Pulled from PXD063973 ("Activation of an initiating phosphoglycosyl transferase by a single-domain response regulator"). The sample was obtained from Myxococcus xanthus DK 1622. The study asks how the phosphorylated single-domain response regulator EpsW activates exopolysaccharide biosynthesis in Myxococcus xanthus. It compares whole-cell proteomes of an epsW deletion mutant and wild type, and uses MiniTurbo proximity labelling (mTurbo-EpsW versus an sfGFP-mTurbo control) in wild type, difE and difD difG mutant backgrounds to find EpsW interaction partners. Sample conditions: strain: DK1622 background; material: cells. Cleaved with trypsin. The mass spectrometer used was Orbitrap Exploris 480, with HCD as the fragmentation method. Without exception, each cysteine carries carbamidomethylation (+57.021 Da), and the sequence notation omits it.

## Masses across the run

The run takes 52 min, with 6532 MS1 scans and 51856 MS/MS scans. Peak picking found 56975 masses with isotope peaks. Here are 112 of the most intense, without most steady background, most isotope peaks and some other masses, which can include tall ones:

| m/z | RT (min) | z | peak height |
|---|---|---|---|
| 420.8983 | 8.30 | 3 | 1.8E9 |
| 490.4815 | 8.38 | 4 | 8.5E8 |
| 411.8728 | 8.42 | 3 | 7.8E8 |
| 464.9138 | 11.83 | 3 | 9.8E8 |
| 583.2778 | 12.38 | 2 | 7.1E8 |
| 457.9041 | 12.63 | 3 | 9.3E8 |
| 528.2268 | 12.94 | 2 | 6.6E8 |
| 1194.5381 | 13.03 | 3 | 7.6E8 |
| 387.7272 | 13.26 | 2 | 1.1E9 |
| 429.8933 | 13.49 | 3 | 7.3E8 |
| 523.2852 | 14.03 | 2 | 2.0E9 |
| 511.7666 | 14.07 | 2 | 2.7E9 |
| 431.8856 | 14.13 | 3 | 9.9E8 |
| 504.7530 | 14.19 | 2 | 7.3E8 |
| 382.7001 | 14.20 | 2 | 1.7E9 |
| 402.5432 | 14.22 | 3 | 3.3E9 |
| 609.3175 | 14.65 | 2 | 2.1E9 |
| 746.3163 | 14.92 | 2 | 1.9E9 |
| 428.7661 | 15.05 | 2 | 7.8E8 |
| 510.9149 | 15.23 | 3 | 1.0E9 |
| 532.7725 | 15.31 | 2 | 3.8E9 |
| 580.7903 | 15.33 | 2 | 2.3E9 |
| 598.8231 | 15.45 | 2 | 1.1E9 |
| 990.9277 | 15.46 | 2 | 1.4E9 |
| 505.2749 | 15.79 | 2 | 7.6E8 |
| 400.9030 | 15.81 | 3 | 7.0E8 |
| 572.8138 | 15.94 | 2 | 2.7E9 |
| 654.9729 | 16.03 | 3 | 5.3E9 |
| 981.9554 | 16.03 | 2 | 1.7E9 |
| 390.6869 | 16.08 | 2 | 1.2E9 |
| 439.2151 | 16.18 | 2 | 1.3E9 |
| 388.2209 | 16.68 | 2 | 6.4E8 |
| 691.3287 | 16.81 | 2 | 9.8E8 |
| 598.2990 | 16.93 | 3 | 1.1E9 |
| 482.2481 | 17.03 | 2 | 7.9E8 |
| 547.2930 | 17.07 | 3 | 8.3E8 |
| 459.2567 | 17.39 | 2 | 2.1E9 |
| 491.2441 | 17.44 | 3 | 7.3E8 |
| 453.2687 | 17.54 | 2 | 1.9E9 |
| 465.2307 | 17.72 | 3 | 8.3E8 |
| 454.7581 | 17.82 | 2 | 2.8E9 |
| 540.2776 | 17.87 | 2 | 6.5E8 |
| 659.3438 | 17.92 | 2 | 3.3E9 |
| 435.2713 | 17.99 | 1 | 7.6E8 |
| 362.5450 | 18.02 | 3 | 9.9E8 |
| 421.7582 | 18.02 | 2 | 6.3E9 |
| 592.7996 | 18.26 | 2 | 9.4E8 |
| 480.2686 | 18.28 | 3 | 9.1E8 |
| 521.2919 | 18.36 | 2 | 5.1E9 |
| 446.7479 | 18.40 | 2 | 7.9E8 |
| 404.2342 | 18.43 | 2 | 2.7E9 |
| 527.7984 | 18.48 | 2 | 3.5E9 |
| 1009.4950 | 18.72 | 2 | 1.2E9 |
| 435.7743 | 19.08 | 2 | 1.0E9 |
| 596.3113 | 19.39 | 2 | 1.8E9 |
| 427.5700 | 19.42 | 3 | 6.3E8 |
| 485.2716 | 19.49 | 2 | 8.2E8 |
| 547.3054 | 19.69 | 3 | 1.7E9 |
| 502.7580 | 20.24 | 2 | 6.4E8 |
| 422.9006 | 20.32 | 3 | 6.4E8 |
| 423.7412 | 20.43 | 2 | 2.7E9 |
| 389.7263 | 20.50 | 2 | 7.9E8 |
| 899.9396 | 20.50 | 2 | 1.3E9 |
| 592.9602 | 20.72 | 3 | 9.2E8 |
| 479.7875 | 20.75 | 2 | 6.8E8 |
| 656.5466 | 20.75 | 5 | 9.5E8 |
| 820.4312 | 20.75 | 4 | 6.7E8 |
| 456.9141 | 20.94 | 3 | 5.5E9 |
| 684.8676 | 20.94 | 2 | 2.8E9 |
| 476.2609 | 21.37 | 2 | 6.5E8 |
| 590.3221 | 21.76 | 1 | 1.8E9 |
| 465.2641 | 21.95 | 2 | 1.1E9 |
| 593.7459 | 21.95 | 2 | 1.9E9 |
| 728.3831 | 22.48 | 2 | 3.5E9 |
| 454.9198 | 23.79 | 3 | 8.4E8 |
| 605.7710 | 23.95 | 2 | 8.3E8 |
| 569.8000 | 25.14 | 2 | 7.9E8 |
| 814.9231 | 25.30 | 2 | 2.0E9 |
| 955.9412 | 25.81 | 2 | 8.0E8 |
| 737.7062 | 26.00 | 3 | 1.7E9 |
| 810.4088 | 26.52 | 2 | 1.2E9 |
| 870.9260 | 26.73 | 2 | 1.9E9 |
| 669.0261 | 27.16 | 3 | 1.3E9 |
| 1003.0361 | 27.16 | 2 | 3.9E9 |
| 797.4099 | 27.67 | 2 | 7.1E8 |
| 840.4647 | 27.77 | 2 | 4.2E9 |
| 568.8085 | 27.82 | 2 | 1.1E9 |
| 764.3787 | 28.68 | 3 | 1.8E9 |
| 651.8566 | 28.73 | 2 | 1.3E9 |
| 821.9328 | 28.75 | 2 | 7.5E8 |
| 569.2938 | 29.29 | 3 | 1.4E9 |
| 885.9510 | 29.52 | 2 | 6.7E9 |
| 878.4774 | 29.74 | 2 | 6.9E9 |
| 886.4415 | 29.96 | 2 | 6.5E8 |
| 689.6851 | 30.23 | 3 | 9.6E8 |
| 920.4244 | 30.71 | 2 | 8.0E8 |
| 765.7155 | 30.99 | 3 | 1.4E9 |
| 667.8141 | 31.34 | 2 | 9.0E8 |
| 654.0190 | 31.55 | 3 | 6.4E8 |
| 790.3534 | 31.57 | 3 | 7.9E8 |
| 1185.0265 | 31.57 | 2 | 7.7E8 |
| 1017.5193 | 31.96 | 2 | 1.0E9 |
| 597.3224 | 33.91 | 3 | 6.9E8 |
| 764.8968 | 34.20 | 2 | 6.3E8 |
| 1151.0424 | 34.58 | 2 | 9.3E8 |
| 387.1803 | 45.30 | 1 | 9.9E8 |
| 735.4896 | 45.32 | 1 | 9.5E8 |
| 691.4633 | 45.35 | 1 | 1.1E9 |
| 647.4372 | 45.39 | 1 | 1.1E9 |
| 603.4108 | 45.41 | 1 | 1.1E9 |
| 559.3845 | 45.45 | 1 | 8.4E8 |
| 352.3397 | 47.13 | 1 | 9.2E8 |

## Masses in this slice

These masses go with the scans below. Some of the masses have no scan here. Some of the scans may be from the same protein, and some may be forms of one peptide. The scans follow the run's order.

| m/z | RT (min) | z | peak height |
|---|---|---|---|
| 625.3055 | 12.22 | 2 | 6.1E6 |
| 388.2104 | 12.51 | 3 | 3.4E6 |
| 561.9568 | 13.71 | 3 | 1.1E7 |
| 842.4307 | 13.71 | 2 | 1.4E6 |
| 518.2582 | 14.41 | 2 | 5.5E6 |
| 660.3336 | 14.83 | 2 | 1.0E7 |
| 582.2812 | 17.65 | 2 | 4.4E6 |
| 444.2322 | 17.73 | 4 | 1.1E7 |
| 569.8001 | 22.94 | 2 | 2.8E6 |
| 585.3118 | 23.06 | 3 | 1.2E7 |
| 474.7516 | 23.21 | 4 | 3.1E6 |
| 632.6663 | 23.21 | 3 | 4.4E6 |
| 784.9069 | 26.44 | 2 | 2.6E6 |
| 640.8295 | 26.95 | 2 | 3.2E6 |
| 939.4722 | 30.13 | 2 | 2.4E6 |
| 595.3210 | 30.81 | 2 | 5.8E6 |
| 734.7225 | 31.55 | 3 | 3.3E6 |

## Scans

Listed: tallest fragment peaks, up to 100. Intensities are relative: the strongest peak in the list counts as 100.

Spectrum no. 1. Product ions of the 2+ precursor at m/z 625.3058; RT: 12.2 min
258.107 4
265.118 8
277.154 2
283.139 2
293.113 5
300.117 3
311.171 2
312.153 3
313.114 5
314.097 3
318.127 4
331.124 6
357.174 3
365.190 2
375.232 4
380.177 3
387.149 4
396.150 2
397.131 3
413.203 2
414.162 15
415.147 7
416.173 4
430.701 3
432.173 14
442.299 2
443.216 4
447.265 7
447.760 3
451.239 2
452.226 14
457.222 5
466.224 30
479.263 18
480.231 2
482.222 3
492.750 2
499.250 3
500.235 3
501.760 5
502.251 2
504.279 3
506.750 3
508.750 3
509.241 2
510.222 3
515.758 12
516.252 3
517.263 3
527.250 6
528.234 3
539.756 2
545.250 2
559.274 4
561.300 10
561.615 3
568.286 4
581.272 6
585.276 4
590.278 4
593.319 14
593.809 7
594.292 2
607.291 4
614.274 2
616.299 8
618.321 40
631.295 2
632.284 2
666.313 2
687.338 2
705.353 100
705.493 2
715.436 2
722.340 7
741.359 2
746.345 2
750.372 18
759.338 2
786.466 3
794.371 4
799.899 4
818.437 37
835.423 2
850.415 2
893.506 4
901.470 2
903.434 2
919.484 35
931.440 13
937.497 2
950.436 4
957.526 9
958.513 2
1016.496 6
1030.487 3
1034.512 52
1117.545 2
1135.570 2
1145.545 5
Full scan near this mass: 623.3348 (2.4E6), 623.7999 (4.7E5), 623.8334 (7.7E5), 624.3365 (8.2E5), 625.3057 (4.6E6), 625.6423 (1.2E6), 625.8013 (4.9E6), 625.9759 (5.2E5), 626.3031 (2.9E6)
Best hit: NTDTLSGGETVR
Match confidence: near certain, 99%
Close rivals: -
Source protein: Probable ATP-binding protein YbiT (MXAN_4586, Q1D3L9)
What each peak is: 300.117: TDT-H2O internal, 313.114: b3-H2O, 314.097: b3-NH3, 318.127: TDT internal, 331.124: b3, 375.232: y3, 414.162: b4-H2O, 415.147: b4-NH3, 432.173: b4, 451.239: y9-H2O++, 504.279: y4, 508.750: y10-H2O++, 509.241: y10-NH3++, 517.263: a5, 527.250: b5-H2O, 528.234: b5-NH3, 545.250: b5, 559.274: y11-H2O++, 561.300: y5, 568.286: y11++, 614.274: b6-H2O, 616.299: prec-H2O++, 618.321: y6, 632.284: b6, 687.338: y7-H2O, 705.353: y7, 818.437: y8, 901.470: y9-H2O, 919.484: y9, 1016.496: y10-H2O, 1034.512: y10, 1117.545: y11-H2O, 1135.570: y11

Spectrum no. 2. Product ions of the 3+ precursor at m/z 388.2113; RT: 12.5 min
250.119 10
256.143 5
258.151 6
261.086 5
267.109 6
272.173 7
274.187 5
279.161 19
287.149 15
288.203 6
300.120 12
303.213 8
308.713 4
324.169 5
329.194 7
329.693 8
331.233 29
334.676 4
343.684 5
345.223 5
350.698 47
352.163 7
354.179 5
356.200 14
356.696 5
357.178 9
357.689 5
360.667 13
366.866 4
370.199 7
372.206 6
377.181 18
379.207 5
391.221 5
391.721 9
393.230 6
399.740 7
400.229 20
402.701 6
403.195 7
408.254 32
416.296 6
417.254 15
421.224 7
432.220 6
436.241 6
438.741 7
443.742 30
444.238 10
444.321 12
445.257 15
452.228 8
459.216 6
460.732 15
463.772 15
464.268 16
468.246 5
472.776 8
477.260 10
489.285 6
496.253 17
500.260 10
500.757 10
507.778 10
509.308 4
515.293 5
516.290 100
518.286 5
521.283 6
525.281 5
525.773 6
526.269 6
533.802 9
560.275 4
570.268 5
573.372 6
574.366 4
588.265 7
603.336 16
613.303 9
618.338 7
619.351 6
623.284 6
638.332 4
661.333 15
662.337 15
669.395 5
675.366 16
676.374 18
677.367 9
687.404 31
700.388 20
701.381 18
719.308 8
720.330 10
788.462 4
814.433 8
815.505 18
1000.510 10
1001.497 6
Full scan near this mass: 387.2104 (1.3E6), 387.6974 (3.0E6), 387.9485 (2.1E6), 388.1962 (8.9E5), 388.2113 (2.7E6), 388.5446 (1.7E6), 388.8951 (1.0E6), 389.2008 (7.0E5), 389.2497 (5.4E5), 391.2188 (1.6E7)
Best hit: MSEKNELLAK
Match confidence: near certain, 99%
Close rivals: -
Source protein: Probable ATP-binding protein YbiT (MXAN_4586, Q1D3L9)
What each peak is: 331.233: y3, 357.178: NEL internal, 399.740: y7-NH3++, 408.254: y7++, 444.321: y4, 463.772: y8-H2O++, 464.268: y8-NH3++, 472.776: y8++, 507.778: y9-NH3++, 516.290: y9++, 573.372: y5, 669.395: y6-H2O, 687.404: y6, 719.308: b6, 815.505: y7

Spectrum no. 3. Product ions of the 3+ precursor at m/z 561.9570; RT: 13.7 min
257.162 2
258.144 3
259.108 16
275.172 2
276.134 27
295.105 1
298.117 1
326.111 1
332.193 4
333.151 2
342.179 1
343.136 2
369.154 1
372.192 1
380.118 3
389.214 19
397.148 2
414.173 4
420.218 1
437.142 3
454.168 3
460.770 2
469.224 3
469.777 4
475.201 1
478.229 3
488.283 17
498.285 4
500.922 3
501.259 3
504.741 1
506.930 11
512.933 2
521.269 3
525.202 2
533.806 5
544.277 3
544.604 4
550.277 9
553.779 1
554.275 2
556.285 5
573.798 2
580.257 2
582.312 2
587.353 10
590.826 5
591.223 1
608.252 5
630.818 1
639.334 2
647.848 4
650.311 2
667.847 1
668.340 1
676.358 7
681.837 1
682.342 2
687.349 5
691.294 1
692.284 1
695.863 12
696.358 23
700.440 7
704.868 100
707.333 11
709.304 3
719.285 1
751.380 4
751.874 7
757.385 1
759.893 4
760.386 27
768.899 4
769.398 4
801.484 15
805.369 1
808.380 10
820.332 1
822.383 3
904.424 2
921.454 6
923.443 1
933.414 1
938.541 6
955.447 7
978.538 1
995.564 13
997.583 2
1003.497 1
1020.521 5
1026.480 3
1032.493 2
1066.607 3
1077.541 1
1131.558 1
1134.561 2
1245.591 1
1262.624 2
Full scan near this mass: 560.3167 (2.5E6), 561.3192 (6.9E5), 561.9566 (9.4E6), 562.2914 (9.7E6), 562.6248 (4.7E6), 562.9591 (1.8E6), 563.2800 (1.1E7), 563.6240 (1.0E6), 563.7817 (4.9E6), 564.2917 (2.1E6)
Best hit: FQGGNNAGHTLVVGGQK
Match confidence: near certain, 99%
Close rivals: -
Source protein: Adenylosuccinate synthetase (purA, Q1D936)
What each peak is: 257.162: y2-H2O, 258.144: y2-NH3, 259.108: b2-NH3, 275.172: y2, 276.134: b2, 332.193: y3, 342.179: VGGQ internal, 343.136: GGNN internal, 372.192: y4-NH3, 389.214: y4, 460.770: y9-H2O++, 469.777: y9++, 488.283: y5, 498.285: y10++, 512.933: y16+++, 533.806: y11++, 556.285: prec-NH3+++, 582.312: y12-NH3++, 587.353: y6, 590.826: y12++, 647.848: y13++, 676.358: y14++, 695.863: y15-H2O++, 696.358: y15-NH3++, 700.440: y7, 704.868: y15++, 759.893: y16-H2O++, 768.899: y16++, 769.398: y16++ M+1, 801.484: y8, 938.541: y9, 978.538: y10-NH3, 995.564: y10, 1066.607: y11

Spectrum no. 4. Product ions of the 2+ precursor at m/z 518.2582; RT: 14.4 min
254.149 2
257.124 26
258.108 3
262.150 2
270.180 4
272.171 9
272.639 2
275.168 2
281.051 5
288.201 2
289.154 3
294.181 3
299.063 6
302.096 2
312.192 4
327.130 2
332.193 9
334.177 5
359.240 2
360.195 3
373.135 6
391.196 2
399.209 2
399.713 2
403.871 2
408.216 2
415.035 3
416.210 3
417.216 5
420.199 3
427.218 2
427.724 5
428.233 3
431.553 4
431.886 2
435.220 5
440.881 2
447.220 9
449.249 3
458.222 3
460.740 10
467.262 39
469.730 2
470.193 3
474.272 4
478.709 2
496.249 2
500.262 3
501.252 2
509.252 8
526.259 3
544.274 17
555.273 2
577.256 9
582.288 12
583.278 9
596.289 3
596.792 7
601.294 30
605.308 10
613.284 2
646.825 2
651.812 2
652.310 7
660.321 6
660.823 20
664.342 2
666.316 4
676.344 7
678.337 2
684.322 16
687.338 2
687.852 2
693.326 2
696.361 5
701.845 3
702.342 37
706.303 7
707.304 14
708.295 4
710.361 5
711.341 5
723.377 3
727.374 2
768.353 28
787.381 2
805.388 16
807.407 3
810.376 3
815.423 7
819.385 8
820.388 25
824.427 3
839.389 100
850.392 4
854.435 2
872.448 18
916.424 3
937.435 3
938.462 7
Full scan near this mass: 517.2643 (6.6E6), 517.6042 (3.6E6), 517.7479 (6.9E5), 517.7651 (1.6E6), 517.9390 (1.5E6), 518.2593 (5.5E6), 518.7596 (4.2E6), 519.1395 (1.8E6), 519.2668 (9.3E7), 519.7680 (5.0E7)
Best hit: YGLTGPN[+0.9840]GAGK
Match confidence: near certain, 99%
Close rivals: -
Source protein: Probable ATP-binding protein YbiT (MXAN_4586, Q1D3L9)
What each peak is: 272.639: y6++, 275.168: y3, 327.130: GPN[+0.9840]G internal, 332.193: y4, 334.177: b3, 399.209: y9-H2O++, 408.216: y9++, 417.216: b4-H2O, 427.724: y10-H2O++, 435.220: b4, 447.220: y5, 509.252: prec-H2O++, 544.274: y6, 601.294: y7, 702.342: y8, 815.423: y9, 854.435: y10-H2O, 872.448: y10

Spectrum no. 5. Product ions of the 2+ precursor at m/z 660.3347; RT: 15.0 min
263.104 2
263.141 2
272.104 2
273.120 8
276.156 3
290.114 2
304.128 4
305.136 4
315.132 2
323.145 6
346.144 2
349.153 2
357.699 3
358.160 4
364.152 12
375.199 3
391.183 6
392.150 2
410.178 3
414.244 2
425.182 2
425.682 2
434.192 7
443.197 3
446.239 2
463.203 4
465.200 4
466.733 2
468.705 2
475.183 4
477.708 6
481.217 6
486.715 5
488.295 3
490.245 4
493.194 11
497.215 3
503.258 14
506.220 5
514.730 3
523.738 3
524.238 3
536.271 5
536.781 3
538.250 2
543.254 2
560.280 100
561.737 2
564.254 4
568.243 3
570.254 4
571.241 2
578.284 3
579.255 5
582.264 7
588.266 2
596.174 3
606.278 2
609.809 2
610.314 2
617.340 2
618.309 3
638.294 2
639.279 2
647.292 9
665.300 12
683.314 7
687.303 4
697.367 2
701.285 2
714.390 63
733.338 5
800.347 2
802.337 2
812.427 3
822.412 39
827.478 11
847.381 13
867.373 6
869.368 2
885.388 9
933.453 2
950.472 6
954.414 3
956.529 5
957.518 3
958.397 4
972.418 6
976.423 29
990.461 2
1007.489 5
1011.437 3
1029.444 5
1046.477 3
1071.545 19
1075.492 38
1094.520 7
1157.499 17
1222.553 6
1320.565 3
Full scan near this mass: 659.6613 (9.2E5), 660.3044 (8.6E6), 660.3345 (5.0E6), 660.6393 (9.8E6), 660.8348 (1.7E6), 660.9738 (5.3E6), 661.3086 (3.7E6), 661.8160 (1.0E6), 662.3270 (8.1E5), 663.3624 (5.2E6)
Best hit: TFDELPENAKR
Match confidence: near certain, 99%
Close rivals: -
Source protein: Adenylosuccinate synthetase (purA, Q1D936)
What each peak is: 315.132: ENA internal, 346.144: b3-H2O, 357.699: y6++, 358.160: DEL internal, 364.152: b3, 414.244: y7++, 465.200: a4, 475.183: b4-H2O, 488.295: y4, 493.194: b4, 536.271: y9++, 578.284: a5, 588.266: b5-H2O, 606.278: b5, 609.809: y10++, 610.314: y10++ M+1, 617.340: y5, 697.367: y6-NH3, 714.390: y6, 827.478: y7, 956.529: y8, 1071.545: y9
Looks chimeric with: VFVENDQVDEK, charge 2, m/z 661.32; its peaks: 276.156: y2, 391.183: y3, 618.309: y5, 733.338: y6, 847.381: y7, 976.423: y8, 1046.477: b9, 1075.492: y9

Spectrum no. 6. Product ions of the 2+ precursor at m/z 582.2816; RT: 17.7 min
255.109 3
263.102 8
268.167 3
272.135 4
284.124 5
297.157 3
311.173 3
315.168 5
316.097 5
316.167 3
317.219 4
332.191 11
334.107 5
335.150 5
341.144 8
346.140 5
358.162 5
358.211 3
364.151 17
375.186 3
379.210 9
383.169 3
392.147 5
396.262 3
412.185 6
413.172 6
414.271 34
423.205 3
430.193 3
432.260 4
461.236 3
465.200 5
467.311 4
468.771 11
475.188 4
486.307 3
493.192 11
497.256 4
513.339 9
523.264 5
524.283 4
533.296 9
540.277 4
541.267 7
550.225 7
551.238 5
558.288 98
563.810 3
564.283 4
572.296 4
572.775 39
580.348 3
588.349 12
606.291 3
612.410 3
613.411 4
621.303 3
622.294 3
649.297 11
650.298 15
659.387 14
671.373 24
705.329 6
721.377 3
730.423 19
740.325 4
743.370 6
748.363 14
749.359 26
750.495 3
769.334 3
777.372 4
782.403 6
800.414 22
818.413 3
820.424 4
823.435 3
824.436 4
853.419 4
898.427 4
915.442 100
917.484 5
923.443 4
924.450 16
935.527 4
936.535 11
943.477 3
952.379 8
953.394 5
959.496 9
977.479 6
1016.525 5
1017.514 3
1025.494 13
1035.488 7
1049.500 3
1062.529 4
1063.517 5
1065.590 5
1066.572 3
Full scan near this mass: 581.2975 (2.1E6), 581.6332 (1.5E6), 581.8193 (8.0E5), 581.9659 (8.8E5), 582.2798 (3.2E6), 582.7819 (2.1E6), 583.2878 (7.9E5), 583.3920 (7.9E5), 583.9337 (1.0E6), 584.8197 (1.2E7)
Relative to scan 5, this peptide measures about 156.11 Da lighter. Shared peaks include scan 5's b3 and b4. Moved by the same mass: that scan's y4 to 332.191 (y3 here), y5 to 461.236 (y4 here), y6 to 558.288 (y5 here), y7 to 671.373 (y6 here), y8 to 800.414 (y7 here).
Best hit: TFDELPENAK
Match confidence: near certain, 99%
Close rivals: -
Source protein: Adenylosuccinate synthetase (purA, Q1D936)
What each peak is: 315.168: y3-NH3, 332.191: y3, 341.144: PEN internal, 346.140: b3-H2O, 358.162: DEL internal, 364.151: b3, 392.147: FDE internal, 412.185: PENA internal, 461.236: y4, 465.200: a4, 493.192: b4, 540.277: y5-H2O, 541.267: y5-NH3, 558.288: y5, 671.373: y6, 782.403: y7-H2O, 800.414: y7, 915.442: y8

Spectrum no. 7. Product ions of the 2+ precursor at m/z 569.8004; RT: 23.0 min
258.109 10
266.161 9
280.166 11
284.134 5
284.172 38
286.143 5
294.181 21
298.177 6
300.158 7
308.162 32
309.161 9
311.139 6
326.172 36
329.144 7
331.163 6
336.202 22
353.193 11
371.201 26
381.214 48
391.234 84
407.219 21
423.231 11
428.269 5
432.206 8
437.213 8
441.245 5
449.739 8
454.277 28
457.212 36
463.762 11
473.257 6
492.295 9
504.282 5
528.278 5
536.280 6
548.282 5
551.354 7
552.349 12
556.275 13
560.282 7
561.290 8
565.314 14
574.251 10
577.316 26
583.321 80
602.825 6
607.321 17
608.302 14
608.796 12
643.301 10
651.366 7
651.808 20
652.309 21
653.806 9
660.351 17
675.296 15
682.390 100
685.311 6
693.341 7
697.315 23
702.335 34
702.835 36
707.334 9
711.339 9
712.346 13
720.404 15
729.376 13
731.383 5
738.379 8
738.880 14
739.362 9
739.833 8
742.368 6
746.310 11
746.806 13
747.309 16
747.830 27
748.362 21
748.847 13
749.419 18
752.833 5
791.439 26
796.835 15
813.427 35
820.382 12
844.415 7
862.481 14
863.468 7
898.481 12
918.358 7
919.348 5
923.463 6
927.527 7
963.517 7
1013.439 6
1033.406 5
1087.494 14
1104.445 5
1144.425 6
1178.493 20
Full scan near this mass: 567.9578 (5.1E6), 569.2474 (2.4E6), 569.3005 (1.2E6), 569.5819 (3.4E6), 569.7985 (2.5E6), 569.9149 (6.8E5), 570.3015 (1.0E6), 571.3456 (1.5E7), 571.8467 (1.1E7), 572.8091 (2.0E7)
Best hit: [-17.0265]-QTLMVEGIHK
Match confidence: near certain, 99%
Close rivals: -
Source protein: Probable ATP-binding protein YbiT (MXAN_4586, Q1D3L9)
What each peak is: 266.161: y2-H2O, 284.172: y2, 298.177: a3, 308.162: b3-H2O, 326.172: b3, 407.219: y7++, 437.213: EGIH internal, 454.277: y4, 457.212: b4, 463.762: y8++, 556.275: b5, 561.290: prec-NH3++, 565.314: y5-H2O, 583.321: y5, 682.390: y6, 813.427: y7

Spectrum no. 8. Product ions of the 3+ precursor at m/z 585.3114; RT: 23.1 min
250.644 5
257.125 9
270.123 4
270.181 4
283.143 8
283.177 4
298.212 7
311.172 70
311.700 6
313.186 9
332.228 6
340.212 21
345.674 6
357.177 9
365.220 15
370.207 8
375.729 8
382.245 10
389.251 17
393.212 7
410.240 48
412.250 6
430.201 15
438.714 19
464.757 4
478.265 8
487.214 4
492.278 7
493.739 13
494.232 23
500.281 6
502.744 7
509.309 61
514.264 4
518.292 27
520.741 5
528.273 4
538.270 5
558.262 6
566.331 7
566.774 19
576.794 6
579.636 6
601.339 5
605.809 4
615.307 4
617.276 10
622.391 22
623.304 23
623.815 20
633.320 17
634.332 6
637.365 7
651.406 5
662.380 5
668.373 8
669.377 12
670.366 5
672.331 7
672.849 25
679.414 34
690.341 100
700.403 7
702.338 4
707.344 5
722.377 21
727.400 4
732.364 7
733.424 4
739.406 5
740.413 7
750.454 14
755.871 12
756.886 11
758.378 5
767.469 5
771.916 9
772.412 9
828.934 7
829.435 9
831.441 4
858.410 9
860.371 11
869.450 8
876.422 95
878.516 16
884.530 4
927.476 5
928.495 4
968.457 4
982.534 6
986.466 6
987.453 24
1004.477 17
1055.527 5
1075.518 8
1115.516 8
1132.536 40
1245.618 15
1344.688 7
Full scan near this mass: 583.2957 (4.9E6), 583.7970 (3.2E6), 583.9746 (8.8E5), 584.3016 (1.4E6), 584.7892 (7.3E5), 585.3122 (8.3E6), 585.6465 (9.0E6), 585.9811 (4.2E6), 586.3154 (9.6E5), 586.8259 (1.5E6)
Best hit: PNVVVIGAQWGDEGKGK
Match confidence: near certain, 99%
Close rivals: -
Source protein: Adenylosuccinate synthetase (purA, Q1D936)
What each peak is: 250.644: y5-H2O++, 257.125: GAQ internal, 270.181: VIG internal, 283.177: a3, 298.212: VVV internal, 311.172: b3, 313.186: NVV internal, 332.228: y3, 345.674: y7++, 370.207: IGAQ internal, 382.245: a4, 389.251: y4, 393.212: b4-NH3, 410.240: b4, 430.201: y8-NH3++, 438.714: y8++, 492.278: b5-NH3, 493.739: y9-H2O++, 494.232: y9-NH3++, 500.281: y5-H2O, 502.744: y9++, 509.309: b5, 518.292: y5, 558.262: y11-NH3++, 566.774: y11++, 579.636: prec-NH3+++, 615.307: y6-H2O, 622.391: b6, 633.320: y6, 662.380: b7-NH3, 672.331: y7-H2O, 672.849: y13++, 679.414: b7, 690.341: y7, 722.377: y14++, 733.424: b8-NH3, 750.454: b8, 771.916: y15++, 772.412: y15++ M+1, 828.934: y16++, 829.435: y16++ M+1, 858.410: y8-H2O, 876.422: y8, 878.516: b9, 986.466: y9-H2O, 987.453: y9-NH3, 1004.477: y9, 1075.518: y10, 1115.516: y11-NH3, 1132.536: y11, 1245.618: y12, 1344.688: y13

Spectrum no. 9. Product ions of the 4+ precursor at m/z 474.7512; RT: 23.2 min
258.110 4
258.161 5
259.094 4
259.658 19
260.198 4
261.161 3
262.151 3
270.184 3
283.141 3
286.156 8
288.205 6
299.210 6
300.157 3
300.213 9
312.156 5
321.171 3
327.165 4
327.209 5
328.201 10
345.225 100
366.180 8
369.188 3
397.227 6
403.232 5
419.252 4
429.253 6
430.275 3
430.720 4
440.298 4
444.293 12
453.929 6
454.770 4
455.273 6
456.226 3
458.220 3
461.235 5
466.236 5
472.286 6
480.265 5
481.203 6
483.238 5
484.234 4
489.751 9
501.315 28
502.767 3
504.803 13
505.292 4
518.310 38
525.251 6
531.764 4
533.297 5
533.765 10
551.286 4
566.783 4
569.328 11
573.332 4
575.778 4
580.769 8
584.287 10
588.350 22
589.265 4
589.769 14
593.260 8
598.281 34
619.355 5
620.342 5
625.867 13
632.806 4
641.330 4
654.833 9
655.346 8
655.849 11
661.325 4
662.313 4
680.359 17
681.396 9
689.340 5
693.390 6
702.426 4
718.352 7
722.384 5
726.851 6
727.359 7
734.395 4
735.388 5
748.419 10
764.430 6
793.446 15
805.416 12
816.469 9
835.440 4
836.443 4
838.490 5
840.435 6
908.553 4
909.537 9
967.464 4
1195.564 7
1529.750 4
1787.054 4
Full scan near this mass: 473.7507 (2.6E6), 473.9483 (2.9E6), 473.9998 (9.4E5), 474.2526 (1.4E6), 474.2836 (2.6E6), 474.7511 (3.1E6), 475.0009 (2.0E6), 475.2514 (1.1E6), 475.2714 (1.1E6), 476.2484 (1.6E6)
Best hit: DLHDKLTNEEISGVLGR
Match confidence: near certain, 98%
Close rivals: -
Source protein: Probable ATP-binding protein YbiT (MXAN_4586, Q1D3L9)
What each peak is: 328.201: y3-NH3, 345.225: y3, 366.180: b3, 444.293: y4, 480.265: y9++, 481.203: b4, 501.315: y5, 525.251: b9-NH3++, 533.765: b9++, 588.350: y6, 589.769: b10-NH3++, 598.281: b10++, 654.833: b11++, 689.340: b12-H2O++, 718.352: b13-NH3++, 722.384: b6, 726.851: b13++, 727.359: b13++ M+1, 805.416: b7-H2O, 1195.564: b10
Looks chimeric with: GVIFEGSLK, charge 2, m/z 475.27; its peaks: 260.198: y2, 270.184: b3, 533.297: y5, 680.359: y6, 793.446: y7

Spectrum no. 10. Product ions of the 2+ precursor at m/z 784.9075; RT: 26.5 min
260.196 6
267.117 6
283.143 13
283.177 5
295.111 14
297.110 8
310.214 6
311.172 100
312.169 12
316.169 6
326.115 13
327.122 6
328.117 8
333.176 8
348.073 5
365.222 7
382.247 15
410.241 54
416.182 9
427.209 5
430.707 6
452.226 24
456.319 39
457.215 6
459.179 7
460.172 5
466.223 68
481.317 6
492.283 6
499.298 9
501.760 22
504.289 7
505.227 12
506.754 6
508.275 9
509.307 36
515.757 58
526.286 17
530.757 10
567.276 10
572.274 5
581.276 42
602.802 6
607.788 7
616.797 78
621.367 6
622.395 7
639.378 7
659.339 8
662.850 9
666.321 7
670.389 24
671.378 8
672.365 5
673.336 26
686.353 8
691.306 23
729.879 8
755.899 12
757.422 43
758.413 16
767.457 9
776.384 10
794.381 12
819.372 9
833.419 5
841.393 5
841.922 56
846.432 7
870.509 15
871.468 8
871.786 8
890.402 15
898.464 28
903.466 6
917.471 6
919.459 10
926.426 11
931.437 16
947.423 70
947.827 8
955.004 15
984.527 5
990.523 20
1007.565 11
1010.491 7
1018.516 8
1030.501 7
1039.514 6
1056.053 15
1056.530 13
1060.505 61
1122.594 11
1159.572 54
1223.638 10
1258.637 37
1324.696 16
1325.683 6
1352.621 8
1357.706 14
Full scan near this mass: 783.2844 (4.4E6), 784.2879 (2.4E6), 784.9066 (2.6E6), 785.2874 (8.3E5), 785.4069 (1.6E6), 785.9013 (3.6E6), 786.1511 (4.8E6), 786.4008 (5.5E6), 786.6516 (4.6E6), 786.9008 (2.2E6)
Compared with scan 8, the neutral mass is about 185.11 Da lighter. The peaks in common include that scan's b3, b4, b5 and b6. Shifted by that mass: scan 8's y5 to 333.176 (y3 here), y7 to 505.227 (y5 here), y8 to 691.306 (y6 here), y9 to 819.372 (y7 here), y10 to 890.402 (y8 here).
Best hit: PNVVVIGAQWGDEGK
Match confidence: near certain, 98%
Close rivals: -
Source protein: Adenylosuccinate synthetase (purA, Q1D936)
What each peak is: 283.177: a3, 311.172: b3, 333.176: y3, 382.247: a4, 410.241: b4, 481.317: a5, 492.283: b5-NH3, 505.227: y5, 509.307: b5, 530.757: y10++, 622.395: b6, 691.306: y6, 776.384: prec-NH3++, 819.372: y7, 890.402: y8, 947.423: y9, 1060.505: y10, 1159.572: y11, 1258.637: y12, 1357.706: y13
Looks chimeric with: ATQDIHGAHVMALLGDSVTTDHISPAGNIAK, charge 4, m/z 785.90; its peaks: 666.321: b6, 670.389: y7, 757.422: y8, 794.381: b8, 870.509: y9, 931.437: b9, 1007.565: y10, 1030.501: b10, 1122.594: y11, 1223.638: y12

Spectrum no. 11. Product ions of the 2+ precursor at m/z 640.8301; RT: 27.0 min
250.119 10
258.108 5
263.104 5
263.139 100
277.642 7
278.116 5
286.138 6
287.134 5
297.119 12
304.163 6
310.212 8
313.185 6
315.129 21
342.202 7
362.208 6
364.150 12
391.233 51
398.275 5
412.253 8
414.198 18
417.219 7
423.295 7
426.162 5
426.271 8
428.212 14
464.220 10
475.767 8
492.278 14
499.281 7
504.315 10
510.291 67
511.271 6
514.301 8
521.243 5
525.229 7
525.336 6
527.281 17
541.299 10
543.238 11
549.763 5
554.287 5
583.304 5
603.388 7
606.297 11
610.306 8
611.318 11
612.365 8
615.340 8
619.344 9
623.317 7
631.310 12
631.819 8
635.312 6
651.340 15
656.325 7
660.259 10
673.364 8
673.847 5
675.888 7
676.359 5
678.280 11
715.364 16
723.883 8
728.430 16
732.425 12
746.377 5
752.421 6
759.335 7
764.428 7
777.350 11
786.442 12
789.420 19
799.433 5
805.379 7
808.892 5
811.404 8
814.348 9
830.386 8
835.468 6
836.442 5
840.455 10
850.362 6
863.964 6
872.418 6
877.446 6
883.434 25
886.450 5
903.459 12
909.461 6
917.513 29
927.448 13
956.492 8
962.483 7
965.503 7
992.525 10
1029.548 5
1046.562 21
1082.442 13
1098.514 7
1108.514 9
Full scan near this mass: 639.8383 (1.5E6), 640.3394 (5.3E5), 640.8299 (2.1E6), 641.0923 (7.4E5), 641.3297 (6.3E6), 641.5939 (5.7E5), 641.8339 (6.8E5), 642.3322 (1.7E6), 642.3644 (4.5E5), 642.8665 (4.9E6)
Best hit: SFEGQEVIKPF
Match confidence: near certain, 99%
Close rivals: -
Source protein: Probable ATP-binding protein YbiT (MXAN_4586, Q1D3L9)
What each peak is: 263.139: y2, 297.119: EGQ-H2O internal, 315.129: EGQ internal, 342.202: EVI internal, 364.150: b3, 391.233: y3, 414.198: GQEV internal, 504.315: y4, 603.388: y5, 631.819: prec-H2O++, 660.259: b6-H2O, 678.280: b6, 732.425: y6, 759.335: b7-H2O, 777.350: b7, 872.418: b8-H2O, 917.513: y8, 1046.562: y9

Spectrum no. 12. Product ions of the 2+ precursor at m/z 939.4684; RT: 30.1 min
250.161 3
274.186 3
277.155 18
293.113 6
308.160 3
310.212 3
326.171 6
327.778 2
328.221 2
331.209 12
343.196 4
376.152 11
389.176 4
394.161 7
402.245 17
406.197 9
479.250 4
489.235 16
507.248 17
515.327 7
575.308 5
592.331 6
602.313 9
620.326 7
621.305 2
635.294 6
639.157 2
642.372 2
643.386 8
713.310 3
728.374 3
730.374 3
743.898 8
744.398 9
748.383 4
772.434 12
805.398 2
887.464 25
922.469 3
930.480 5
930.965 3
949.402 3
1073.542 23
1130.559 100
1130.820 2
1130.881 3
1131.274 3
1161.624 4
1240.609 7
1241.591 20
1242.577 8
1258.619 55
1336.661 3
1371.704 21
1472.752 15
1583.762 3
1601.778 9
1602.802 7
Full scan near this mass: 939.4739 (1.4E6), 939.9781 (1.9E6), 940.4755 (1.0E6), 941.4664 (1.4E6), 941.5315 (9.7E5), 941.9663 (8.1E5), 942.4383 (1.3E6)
Best hit: IYETLQGWDEQIAGVR
Match confidence: near certain, 99%
Close rivals: -
Source protein: Adenylosuccinate synthetase (purA, Q1D936)
What each peak is: 274.186: y2, 277.155: b2, 293.113: YE internal, 331.209: y3, 343.196: TLQ internal, 376.152: YET-H2O internal, 394.161: YET internal, 402.245: y4, 406.197: b3, 479.250: a4, 489.235: b4-H2O, 507.248: b4, 515.327: y5, 592.331: a5, 602.313: b5-H2O, 620.326: b5, 621.305: y11-NH3++, 643.386: y6, 728.374: y13-NH3++, 730.374: b6-H2O, 748.383: b6, 772.434: y7, 805.398: b7, 887.464: y8, 930.480: prec-H2O++, 930.965: prec-NH3++, 1073.542: y9, 1130.559: y10, 1240.609: y11-H2O, 1241.591: y11-NH3, 1258.619: y11, 1371.704: y12, 1472.752: y13, 1583.762: y14-H2O, 1601.778: y14

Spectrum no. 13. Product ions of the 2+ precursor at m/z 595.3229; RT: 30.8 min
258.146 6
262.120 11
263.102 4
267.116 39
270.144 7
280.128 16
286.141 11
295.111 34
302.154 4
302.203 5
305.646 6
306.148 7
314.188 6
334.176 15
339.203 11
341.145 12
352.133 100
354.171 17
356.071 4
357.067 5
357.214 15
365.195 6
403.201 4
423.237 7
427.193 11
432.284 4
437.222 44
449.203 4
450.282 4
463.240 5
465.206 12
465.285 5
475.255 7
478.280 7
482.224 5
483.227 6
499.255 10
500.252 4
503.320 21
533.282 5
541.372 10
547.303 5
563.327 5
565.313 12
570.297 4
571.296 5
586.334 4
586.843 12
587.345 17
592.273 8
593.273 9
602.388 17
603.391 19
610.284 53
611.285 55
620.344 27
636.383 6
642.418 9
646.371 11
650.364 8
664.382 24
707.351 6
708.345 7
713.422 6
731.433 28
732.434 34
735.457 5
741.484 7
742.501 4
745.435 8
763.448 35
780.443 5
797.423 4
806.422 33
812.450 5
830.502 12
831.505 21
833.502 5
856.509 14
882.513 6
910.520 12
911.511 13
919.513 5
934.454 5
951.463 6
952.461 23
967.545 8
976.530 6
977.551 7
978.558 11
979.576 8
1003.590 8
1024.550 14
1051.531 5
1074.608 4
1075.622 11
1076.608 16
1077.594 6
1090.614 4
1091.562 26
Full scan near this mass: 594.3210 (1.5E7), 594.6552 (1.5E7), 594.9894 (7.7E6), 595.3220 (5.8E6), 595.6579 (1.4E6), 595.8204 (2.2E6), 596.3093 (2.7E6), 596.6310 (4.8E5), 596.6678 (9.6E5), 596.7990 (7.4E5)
Best hit: VNGLWGMALTK
Match confidence: very likely, 90%
Close rivals: -
Source protein: Adenylosuccinate synthetase (purA, Q1D936)
What each peak is: 432.284: y4, 563.327: y5, 570.297: b5, 620.344: y6, 806.422: y7, 919.513: y8, 976.530: y9
Looks chimeric with: TPAPDQPPFVEVGSIVK, charge 3, m/z 594.32; its peaks: 270.144: b3, 482.224: b5, 503.320: y5, 602.388: y6, 610.284: b6, 731.433: y7, 830.502: y8, 951.463: b9

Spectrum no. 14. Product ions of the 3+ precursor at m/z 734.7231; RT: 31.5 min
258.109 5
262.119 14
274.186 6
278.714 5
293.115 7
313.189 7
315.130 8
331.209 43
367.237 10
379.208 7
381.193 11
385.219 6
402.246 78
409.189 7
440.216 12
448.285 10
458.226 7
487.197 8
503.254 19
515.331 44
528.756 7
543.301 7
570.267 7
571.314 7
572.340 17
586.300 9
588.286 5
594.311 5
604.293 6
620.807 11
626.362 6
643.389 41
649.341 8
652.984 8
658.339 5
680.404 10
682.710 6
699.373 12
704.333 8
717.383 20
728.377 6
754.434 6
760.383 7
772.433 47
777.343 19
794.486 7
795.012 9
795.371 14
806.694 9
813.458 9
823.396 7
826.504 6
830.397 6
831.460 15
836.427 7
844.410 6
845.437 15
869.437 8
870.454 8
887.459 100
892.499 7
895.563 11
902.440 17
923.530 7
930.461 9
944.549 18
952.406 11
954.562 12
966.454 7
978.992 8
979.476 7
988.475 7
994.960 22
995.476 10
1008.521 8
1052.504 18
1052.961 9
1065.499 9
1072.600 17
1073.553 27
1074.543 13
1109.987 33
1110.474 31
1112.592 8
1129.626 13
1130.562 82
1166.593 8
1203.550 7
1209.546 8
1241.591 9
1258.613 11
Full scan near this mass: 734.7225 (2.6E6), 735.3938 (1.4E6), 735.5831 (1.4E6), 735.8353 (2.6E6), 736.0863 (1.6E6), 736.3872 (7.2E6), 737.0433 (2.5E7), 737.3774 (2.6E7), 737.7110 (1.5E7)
Compared with scan 12, the neutral mass is about 324.23 Da heavier. Shared peaks include scan 12's y4, y5, y6, y7, y8, y9, y10 and y11. Moved by the same mass: that scan's b4 to 831.460 (b7 here), b5 to 944.549 (b8 here), b6 to 1072.600 (b9 here), b7 to 1129.626 (b10 here).
Best hit: VKPIYETLQGWDEQIAGVR
Match confidence: near certain, 99%
Close rivals: -
Source protein: Adenylosuccinate synthetase (purA, Q1D936)
What each peak is: 258.109: EQ internal, 274.186: y2, 293.115: YE internal, 313.189: QIA internal, 331.209: y3, 385.219: y4-NH3, 402.246: y4, 487.197: QGWD internal, 503.254: PIYE internal, 515.331: y5, 528.756: y9-NH3++, 620.807: y11-H2O++, 626.362: y6-NH3, 643.389: y6, 649.341: b11-H2O++, 717.383: PIYETL internal, 772.433: y7, 813.458: b7-H2O, 831.460: b7, 844.410: b14++, 869.437: y8-H2O, 887.459: y8, 930.461: y16-H2O++, 944.549: b8, 978.992: y17-H2O++, 979.476: y17-NH3++, 1072.600: b9, 1073.553: y9, 1112.592: b10-NH3, 1129.626: b10, 1130.562: y10, 1241.591: y11-NH3, 1258.613: y11
Looks chimeric with: GFGFIAQDDGGADVFCHHTAIQTDGFR, charge 4, m/z 735.59; its peaks: 262.119: b3, 379.208: y3, 409.189: b4, 836.427: y7

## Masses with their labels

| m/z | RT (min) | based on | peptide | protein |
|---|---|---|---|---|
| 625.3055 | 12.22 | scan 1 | NTDTLSGGETVR | Probable ATP-binding protein YbiT (Q1D3L9) |
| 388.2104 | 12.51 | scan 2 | MSEKNELLAK | Probable ATP-binding protein YbiT (Q1D3L9) |
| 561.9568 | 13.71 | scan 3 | FQGGNNAGHTLVVGGQK | purA |
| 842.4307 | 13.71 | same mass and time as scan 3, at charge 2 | FQGGNNAGHTLVVGGQK | purA |
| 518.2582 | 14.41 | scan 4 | YGLTGPN[+0.9840]GAGK | Probable ATP-binding protein YbiT (Q1D3L9) |
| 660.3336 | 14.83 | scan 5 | TFDELPENAKR | purA |
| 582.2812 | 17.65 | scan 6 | TFDELPENAK | purA |
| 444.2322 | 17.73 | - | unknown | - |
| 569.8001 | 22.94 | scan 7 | [-17.0265]-QTLMVEGIHK | Probable ATP-binding protein YbiT (Q1D3L9) |
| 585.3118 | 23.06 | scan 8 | PNVVVIGAQWGDEGKGK | purA |
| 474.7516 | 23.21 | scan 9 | DLHDKLTNEEISGVLGR | Probable ATP-binding protein YbiT (Q1D3L9) |
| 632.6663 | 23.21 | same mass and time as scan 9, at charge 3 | DLHDKLTNEEISGVLGR | Probable ATP-binding protein YbiT (Q1D3L9) |
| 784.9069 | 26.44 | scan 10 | PNVVVIGAQWGDEGK | purA |
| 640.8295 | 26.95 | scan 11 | SFEGQEVIKPF | Probable ATP-binding protein YbiT (Q1D3L9) |
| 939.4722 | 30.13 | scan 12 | IYETLQGWDEQIAGVR | purA |
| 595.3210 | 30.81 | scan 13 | VNGLWGMALTK | purA |
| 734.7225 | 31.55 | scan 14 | VKPIYETLQGWDEQIAGVR | purA |

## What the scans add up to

- Scans 1, 2, 4, 7, 9 and 11: 6 peptides of Probable ATP-binding protein YbiT (MXAN_4586, Q1D3L9). These scans cover residues 30-40, 94-103, 315-335, 404-420 and 431-442 of its 532 residues.
- Scans 3, 5, 6, 8, 10, 12, 13 and 14: 8 peptides of Adenylosuccinate synthetase (purA, Q1D936). These scans cover residues 2-18, 33-49, 327-337 and 373-402 of its 436 residues.